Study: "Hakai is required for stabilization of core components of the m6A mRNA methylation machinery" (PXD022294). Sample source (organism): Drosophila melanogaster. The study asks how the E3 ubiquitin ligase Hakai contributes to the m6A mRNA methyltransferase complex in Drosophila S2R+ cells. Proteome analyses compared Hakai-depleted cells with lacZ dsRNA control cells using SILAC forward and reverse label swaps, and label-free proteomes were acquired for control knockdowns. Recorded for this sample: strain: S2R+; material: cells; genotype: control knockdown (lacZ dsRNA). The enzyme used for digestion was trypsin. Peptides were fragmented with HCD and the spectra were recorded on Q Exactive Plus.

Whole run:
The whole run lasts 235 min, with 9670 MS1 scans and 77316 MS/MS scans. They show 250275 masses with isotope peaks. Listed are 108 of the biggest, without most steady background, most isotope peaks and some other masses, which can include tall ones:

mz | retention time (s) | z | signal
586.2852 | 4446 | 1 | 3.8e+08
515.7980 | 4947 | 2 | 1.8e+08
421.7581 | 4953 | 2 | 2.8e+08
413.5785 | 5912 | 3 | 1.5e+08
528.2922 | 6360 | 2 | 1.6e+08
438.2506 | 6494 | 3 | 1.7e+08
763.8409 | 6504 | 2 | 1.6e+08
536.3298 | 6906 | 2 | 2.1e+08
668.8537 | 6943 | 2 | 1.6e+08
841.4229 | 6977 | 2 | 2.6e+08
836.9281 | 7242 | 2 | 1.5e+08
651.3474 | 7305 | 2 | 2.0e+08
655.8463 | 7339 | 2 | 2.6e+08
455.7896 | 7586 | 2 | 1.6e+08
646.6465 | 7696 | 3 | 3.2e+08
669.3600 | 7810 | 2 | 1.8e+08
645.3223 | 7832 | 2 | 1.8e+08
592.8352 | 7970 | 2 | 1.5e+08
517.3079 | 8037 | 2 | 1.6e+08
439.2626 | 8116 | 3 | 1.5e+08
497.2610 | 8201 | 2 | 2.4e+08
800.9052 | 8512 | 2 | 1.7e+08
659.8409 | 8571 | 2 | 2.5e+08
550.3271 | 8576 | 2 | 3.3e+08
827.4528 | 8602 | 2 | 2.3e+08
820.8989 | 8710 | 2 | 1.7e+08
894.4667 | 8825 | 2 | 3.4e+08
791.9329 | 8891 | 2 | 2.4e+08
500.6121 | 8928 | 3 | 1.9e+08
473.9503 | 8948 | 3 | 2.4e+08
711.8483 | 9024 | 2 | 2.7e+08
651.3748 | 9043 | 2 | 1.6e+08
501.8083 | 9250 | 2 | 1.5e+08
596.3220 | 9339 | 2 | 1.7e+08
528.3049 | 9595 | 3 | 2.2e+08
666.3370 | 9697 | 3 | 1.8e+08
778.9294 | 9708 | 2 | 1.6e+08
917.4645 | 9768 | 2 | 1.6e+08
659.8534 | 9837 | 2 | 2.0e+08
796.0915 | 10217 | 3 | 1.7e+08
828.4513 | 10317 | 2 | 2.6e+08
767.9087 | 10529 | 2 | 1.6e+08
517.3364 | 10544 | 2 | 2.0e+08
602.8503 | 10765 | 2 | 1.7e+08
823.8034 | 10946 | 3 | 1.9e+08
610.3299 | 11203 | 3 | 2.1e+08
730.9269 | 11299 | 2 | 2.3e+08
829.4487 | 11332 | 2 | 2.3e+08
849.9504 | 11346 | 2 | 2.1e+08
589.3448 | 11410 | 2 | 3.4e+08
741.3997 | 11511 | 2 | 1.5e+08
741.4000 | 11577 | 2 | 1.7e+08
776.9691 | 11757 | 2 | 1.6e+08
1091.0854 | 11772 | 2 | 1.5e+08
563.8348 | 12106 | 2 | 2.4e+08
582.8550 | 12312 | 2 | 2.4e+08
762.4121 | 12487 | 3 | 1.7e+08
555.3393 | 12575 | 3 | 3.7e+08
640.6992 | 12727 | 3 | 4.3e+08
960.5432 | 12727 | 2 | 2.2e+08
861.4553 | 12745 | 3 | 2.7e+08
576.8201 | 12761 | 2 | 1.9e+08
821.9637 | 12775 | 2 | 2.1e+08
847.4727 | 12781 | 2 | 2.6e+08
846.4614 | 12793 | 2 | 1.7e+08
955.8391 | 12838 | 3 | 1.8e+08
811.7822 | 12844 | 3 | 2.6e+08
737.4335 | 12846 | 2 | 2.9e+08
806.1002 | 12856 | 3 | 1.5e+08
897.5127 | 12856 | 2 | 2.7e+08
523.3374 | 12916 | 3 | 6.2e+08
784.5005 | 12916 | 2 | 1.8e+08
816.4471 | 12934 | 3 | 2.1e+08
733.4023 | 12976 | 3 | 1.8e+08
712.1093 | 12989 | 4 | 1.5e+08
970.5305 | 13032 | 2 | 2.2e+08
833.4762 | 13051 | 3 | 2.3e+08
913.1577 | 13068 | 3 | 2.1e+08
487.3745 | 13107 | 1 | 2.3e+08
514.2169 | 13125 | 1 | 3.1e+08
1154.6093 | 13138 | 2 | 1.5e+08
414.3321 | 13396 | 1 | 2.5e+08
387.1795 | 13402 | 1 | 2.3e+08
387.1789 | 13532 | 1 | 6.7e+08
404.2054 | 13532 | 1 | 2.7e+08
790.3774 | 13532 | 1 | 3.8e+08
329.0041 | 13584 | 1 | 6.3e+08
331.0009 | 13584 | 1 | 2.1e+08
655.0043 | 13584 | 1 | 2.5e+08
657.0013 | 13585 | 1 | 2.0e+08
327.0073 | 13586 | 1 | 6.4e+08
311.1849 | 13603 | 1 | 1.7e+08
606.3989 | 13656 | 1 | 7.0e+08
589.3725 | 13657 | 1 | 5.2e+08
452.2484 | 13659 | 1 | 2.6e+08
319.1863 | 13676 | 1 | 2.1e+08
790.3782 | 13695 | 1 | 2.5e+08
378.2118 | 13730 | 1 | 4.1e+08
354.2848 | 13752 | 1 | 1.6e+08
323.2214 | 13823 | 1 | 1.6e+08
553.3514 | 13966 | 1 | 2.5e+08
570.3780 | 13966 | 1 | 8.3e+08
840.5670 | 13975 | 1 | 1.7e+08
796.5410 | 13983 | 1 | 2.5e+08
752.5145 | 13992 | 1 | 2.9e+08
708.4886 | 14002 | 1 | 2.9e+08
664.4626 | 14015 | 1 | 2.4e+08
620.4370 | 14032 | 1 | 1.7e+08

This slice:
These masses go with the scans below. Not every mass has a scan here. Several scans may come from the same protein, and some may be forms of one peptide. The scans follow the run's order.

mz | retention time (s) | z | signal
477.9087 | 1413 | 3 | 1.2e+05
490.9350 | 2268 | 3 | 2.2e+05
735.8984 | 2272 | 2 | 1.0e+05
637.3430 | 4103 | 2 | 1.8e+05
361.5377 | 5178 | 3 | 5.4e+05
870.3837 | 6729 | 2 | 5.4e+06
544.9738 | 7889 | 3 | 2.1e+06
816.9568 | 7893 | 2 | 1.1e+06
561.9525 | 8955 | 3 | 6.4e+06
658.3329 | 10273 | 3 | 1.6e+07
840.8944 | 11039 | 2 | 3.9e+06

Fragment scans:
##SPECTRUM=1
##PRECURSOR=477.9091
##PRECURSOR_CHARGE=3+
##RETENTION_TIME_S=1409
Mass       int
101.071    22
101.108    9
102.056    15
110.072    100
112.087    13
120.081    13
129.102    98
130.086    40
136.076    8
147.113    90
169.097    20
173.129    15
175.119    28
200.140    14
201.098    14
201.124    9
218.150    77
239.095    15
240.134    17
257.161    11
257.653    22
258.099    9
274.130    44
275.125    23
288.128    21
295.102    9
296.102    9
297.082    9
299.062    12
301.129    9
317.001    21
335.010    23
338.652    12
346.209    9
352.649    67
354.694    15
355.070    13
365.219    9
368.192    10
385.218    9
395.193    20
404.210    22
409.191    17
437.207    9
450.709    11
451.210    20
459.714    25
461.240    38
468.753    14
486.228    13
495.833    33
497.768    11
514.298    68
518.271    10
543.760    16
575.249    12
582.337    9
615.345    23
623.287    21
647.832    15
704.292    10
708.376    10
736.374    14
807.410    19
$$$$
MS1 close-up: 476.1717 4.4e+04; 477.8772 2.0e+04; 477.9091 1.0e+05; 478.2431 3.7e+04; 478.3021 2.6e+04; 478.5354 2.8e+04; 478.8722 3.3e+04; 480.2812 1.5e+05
What each peak is: {"147.113": "y1 +K", "346.209": "y3 +AQ", "514.298": "y5 +PA", "257.653": "y5 2+", "615.345": "y6 +T", "497.768": "y9 2+ +HEL", "647.832": "y11 2+ +HY", "275.125": "b2 +HH", "575.249": "b4 +YH", "288.128": "b4 2+", "704.292": "b5 +E", "352.649": "b5 2+", "409.191": "b6 2+ +L", "459.714": "b7 2+ +T", "543.760": "b9 2+ +PA", "129.102": "y1-H2O", "130.086": "y1-NH3", "257.161": "y2-H2O", "450.709": "b7-H2O 2+", "169.097": "PA internal", "240.134": "PAA internal", "301.129": "HY internal", "368.192": "PAAQ internal", "101.071": "Q immonium", "101.108": "K immonium", "102.056": "E immonium", "110.072": "H immonium", "136.076": "Y immonium"}
Potential peptides:
1. HHYHELTPAAQK	0.98
Protein: non-specific serine/threonine protein kinase (Ire1, A8JR46)

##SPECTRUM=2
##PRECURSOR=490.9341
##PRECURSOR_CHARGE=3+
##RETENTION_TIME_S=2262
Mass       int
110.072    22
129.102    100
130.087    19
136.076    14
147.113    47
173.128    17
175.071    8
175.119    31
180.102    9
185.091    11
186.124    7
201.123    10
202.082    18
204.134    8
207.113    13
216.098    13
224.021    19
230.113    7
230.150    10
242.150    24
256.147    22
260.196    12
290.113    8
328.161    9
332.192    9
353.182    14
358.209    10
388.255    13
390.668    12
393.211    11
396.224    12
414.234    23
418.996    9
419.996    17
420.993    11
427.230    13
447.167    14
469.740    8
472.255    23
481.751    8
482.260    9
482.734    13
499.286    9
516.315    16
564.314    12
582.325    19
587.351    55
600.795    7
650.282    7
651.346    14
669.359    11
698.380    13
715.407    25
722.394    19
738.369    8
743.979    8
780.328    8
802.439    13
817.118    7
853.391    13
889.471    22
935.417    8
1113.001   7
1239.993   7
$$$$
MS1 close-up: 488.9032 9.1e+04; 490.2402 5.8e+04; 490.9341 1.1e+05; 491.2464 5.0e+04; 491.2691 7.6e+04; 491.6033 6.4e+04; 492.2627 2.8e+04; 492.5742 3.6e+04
What each peak is: {"147.113": "y1 +K", "260.196": "y2 +L", "388.255": "y3 +Q", "516.315": "y4 +Q", "587.351": "y5 +A", "715.407": "y6 +Q", "358.209": "y6 2+", "802.439": "y7 +S", "889.471": "y8 +S", "230.150": "b2 +KT", "414.234": "b4 +PS", "256.147": "b5 2+ +P", "582.325": "b6 +A", "669.359": "b7 +S", "129.102": "y1-H2O", "130.087": "y1-NH3", "499.286": "y4-NH3", "698.380": "y6-NH3", "393.211": "y7-NH3 2+", "396.224": "b4-H2O", "564.314": "b6-H2O", "651.346": "b7-H2O", "175.071": "SS internal", "185.091": "PS internal", "216.098": "SQ internal", "242.150": "QL internal", "328.161": "QAQ internal", "353.182": "PSPA internal"}
Potential peptides:
1. KTPSPASSQAQQLK	0.99
Protein: non-specific serine/threonine protein kinase (Ire1, A8JR46)

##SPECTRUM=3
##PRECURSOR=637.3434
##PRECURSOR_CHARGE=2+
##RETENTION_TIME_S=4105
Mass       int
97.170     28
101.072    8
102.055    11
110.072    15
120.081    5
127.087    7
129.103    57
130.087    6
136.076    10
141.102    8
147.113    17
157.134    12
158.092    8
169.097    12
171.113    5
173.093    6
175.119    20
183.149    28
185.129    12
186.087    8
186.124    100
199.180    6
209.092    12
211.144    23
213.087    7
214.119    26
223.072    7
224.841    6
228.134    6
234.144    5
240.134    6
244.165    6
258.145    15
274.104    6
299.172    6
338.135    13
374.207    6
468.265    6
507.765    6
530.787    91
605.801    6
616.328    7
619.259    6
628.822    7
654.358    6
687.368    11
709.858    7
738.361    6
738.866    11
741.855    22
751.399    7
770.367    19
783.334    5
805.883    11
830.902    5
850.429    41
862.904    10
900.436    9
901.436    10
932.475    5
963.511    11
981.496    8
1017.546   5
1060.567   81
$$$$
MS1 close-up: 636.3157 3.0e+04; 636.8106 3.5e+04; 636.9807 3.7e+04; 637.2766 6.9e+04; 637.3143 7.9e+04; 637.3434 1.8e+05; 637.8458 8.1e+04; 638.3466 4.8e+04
What each peak is: none made
Potential peptides: not identified

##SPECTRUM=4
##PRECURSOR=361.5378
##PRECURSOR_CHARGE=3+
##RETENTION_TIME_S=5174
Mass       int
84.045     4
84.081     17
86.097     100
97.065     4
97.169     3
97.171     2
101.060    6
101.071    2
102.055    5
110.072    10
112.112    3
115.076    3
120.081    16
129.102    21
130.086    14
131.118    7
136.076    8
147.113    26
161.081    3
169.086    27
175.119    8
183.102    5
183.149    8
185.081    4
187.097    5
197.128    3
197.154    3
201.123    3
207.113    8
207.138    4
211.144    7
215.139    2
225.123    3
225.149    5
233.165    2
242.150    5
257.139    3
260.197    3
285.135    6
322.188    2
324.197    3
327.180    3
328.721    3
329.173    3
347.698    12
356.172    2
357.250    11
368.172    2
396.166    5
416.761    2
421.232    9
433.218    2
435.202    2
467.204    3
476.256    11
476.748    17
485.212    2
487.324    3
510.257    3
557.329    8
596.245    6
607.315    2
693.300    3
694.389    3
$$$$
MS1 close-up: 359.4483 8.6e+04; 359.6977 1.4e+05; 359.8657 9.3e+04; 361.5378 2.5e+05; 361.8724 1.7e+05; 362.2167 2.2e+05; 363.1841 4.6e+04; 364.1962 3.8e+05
What each peak is: {"147.113": "y1 +K", "260.197": "y2 +L", "357.250": "y3 +P", "557.329": "y5 +AE", "694.389": "y6 +H", "347.698": "y6 2+", "421.232": "y7 2+ +F", "242.150": "b2 +LQ", "129.102": "y1-H2O", "130.086": "y1-NH3", "476.256": "y8-H2O 2+", "476.748": "y8-NH3 2+", "225.123": "b2-NH3", "183.149": "PL-CO internal", "211.144": "PL internal", "257.139": "FH-CO internal", "285.135": "FH internal", "356.172": "FHA internal", "435.202": "HAEP internal", "485.212": "FHAE internal", "84.045": "E-H2O immonium", "84.081": "K-NH3 immonium", "86.097": "L/I immonium", "101.071": "Q immonium", "102.055": "E immonium", "110.072": "H immonium", "120.081": "F immonium"}
Potential peptides:
1. LQFHAEPLK	0.99
Protein: non-specific serine/threonine protein kinase (Ire1, A8JR46)

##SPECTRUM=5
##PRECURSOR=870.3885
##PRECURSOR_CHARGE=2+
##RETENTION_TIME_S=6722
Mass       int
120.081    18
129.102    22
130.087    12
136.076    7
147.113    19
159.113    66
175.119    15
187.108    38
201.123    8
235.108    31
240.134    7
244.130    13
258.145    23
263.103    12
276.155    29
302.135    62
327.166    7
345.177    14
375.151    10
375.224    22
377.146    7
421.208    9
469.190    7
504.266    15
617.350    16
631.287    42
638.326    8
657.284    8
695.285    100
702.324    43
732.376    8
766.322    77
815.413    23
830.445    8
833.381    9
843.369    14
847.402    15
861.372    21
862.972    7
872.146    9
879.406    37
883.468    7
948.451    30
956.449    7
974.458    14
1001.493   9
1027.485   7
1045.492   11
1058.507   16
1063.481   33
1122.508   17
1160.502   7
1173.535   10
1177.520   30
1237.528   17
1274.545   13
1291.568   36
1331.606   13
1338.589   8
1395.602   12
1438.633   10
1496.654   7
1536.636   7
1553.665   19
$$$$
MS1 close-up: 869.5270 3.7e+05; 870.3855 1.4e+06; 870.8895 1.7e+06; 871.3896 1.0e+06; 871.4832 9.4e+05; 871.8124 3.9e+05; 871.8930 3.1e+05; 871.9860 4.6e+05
What each peak is: {"175.119": "y1 +R", "469.190": "y3 +MM(diox)", "695.285": "y5 +PE", "766.322": "y6 +A", "879.406": "y7 +I", "1122.508": "y9 +GW", "1237.528": "y10 +D", "1338.589": "y11 +T", "1395.602": "y12 +G", "1496.654": "y13 +T", "244.130": "b3 +SGV", "345.177": "b4 +T", "861.372": "b9", "974.458": "b10 +I", "1045.492": "b11 +A", "327.166": "b4-H2O", "657.284": "b8-H2O", "843.369": "b9-H2O", "956.449": "b10-H2O", "1027.485": "b11-H2O", "833.381": "a9", "240.134": "GVT-H2O internal", "258.145": "GVT internal", "375.151": "TGTD internal"}
Potential peptides:
1. SGVTGTDGWIAPEMM(diox)R	0.45
2. SGVTGTDGWIAPEM(diox)MR	0.45
The peaks do not settle the modification site.
Protein: non-specific serine/threonine protein kinase (Ire1, A8JR46)
Likely also present: SVDFNNDTDDLEVEK [z=2] - y1 147.113, b2 187.108, y2 276.155, b3 302.135, y3 375.224, y4 504.266, y5 617.350, y6 732.376, y7 847.402, y8 948.451, y9 1063.481, y10 1177.520, y11 1291.568, y12 1438.633, y13 1553.665

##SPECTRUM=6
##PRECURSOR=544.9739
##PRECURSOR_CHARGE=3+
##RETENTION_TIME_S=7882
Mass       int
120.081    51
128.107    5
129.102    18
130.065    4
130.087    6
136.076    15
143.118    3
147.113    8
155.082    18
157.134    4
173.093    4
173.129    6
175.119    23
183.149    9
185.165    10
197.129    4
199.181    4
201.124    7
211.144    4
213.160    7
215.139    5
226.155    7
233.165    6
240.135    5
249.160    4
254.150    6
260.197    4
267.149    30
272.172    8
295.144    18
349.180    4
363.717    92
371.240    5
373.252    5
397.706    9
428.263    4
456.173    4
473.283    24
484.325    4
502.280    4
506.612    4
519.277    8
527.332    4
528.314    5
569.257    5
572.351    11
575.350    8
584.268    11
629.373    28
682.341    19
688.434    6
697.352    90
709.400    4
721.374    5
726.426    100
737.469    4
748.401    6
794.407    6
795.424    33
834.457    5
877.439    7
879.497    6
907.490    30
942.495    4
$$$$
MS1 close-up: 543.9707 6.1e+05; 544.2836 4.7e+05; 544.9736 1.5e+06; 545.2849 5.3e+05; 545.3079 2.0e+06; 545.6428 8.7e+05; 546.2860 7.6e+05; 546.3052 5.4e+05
What each peak is: {"175.119": "y1 +R", "473.283": "y4 +GLQ", "572.351": "y5 +V", "629.373": "y6 +G", "726.426": "y7 +P", "363.717": "y7 2+", "226.155": "b2 +KP", "584.268": "b5 +NDE", "697.352": "b6 +L", "349.180": "b6 2+", "794.407": "b7 +P", "397.706": "b7 2+", "907.490": "b8 +I", "709.400": "y7-NH3", "879.497": "a8", "155.082": "PG internal", "183.149": "LP-CO internal", "211.144": "LP internal", "254.150": "PGV internal", "456.173": "PNDE internal", "569.257": "PNDEL internal"}
Potential peptides:
1. KPNDELPIPGVGLQR	0.99
Protein: non-specific serine/threonine protein kinase (Ire1, A8JR46)

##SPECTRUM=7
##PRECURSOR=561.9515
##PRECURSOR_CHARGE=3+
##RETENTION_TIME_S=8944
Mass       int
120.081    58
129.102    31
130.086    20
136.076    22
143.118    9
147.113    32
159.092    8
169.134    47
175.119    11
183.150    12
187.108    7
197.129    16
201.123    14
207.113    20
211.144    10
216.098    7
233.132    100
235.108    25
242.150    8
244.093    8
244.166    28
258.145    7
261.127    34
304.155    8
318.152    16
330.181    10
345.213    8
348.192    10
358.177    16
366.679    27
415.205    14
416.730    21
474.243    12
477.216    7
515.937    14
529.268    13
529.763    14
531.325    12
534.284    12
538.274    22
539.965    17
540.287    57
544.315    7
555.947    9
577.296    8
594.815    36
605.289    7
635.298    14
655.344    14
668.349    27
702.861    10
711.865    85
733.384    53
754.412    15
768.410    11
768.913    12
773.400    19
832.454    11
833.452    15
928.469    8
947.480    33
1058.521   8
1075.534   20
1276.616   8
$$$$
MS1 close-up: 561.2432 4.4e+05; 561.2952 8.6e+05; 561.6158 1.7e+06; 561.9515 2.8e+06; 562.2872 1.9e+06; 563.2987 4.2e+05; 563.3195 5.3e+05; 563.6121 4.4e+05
What each peak is: {"147.113": "y1 +K", "531.325": "y4 +RVE", "733.384": "y6 +SD", "832.454": "y7 +V", "416.730": "y7 2+", "947.480": "y8 +D", "474.243": "y8 2+", "1075.534": "y9 +Q", "538.274": "y9 2+", "594.815": "y10 2+ +L", "668.349": "y11 2+ +F", "711.865": "y12 2+ +S", "768.410": "y13 2+ +L", "261.127": "b2 +M(ox)L", "129.102": "y1-H2O", "130.086": "y1-NH3", "258.145": "y2-H2O", "1058.521": "y9-NH3", "529.268": "y9-H2O 2+", "529.763": "y9-NH3 2+", "702.861": "y12-H2O 2+", "197.129": "b2-CH4SO", "477.216": "b4-H2O", "544.315": "b5-CH4SO", "233.132": "a2", "540.287": "precursor-CH4SO 3+", "555.947": "precursor-NH3 3+", "187.108": "VS internal", "201.123": "LS internal", "207.113": "SF-CO internal", "216.098": "QD-CO internal", "235.108": "SF internal", "242.150": "LQ internal", "244.093": "QD internal", "330.181": "LSF-H2O internal", "348.192": "LSF internal", "120.081": "F immonium", "768.913": "y13 2+ iso1", "833.452": "y7 iso1"}
Potential peptides:
1. M(ox)LSFLQDVSDRVEK picked at isotope +1	0.99
Protein: non-specific serine/threonine protein kinase (Ire1, A8JR46)

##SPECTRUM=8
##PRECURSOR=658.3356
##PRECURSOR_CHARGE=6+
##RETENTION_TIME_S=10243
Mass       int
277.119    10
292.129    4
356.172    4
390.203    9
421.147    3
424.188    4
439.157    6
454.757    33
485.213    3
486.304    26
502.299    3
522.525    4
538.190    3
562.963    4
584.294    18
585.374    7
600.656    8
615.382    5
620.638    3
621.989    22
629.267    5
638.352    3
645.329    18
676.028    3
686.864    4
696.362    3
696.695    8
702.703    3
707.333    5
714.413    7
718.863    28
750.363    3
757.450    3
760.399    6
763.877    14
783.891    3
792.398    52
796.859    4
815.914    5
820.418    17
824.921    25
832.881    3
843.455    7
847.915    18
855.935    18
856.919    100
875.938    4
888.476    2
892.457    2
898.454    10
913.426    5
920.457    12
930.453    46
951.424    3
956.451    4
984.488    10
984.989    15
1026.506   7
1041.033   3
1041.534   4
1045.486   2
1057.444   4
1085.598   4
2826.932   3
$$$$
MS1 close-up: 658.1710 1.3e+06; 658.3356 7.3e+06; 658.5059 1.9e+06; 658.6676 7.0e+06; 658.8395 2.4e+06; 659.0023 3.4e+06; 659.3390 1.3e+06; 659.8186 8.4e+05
What each peak is: {"454.757": "y8 2+", "875.938": "y15 2+", "584.294": "y15 3+", "621.989": "y16 3+ +I", "1057.444": "b9", "707.333": "b12 2+ +SRI", "763.877": "b13 2+ +I", "820.418": "b14 2+ +L", "855.935": "b15 2+ +A", "920.457": "b16 2+ +E", "984.488": "b17 2+ +Q", "1041.033": "b18 2+ +L", "984.989": "b17 2+ iso1", "1041.534": "b18 2+ iso1"}
Potential peptides:
1. LRPEDDSEDSRIILAEQLISDM(ox)IHKDPQSRPPAR picked at isotope +1	0.70
2. LRPEDDSEDSRIILAEQ(deam)LISDM(ox)IHKDPQSRPPAR	0.10
The 1 Da shift has two readings: isotope or deamidation.
Protein: non-specific serine/threonine protein kinase (Ire1, A8JR46)

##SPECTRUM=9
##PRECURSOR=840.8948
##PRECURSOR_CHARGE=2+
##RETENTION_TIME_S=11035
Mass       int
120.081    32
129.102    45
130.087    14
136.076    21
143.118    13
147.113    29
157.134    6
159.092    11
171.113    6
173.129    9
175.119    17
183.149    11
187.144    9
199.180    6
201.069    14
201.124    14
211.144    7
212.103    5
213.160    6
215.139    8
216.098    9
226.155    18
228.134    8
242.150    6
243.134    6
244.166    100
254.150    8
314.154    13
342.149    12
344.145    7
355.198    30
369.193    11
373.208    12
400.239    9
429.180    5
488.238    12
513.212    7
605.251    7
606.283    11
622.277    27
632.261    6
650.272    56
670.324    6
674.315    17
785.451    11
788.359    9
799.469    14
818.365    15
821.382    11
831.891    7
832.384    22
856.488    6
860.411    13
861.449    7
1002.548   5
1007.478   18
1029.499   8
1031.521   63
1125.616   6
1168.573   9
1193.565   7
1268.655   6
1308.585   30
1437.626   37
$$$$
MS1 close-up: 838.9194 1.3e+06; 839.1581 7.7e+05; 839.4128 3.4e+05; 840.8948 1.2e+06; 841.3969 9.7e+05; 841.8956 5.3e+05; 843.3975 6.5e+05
What each peak is: {"147.113": "y1 +K", "244.166": "y2 +P", "373.208": "y3 +E", "488.238": "y4 +D", "674.315": "y5 +W", "821.382": "y6 +F", "1031.521": "y8 +PL", "1168.573": "y9 +H", "670.324": "y11 2+ +GN", "342.149": "b2 +C(nem)I", "513.212": "b4 +GN", "650.272": "b5 +H", "860.411": "b7 +PL", "1007.478": "b8 +F", "1193.565": "b9 +W", "1308.585": "b10 +D", "1437.626": "b11 +E", "129.102": "y1-H2O", "130.087": "y1-NH3", "226.155": "y2-H2O", "355.198": "y3-H2O", "632.261": "b5-H2O", "201.069": "a1", "314.154": "a2", "622.277": "a5", "831.891": "precursor-H2O 2+", "832.384": "precursor-NH3 2+", "143.118": "IG-CO internal", "171.113": "IG internal", "183.149": "PL-CO internal", "211.144": "PL internal", "788.359": "PLFWDE internal", "120.081": "F immonium", "159.092": "W immonium"}
Potential peptides:
1. C(nem)IGNHPLFWDEPK	0.99
Protein: non-specific serine/threonine protein kinase (Ire1, A8JR46)

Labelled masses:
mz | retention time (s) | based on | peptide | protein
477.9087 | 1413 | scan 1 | HHYHELTPAAQK | Ire1
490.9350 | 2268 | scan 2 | KTPSPASSQAQQLK | Ire1
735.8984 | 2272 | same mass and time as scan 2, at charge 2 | KTPSPASSQAQQLK | Ire1
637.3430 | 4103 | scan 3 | unlabelled | -
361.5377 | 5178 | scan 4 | LQFHAEPLK | Ire1
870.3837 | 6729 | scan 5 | SGVTGTDGWIAPEMM(diox)R (site uncertain) | Ire1
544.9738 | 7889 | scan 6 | KPNDELPIPGVGLQR | Ire1
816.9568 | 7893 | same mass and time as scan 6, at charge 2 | KPNDELPIPGVGLQR | Ire1
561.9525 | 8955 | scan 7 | M(ox)LSFLQDVSDRVEK picked at isotope +1 | Ire1
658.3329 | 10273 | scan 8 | LRPEDDSEDSRIILAEQLISDM(ox)IHKDPQSRPPAR picked at isotope +1 (uncertain) | Ire1
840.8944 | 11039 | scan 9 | C(nem)IGNHPLFWDEPK | Ire1

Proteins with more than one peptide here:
- Scans 1, 2, 4, 5, 6, 7, 8 and 9: 8 peptides of non-specific serine/threonine protein kinase (Ire1, A8JR46). These scans cover residues 708-723, 771-840, 889-900, 978-991 and 1001-1015 of its 1074 residues.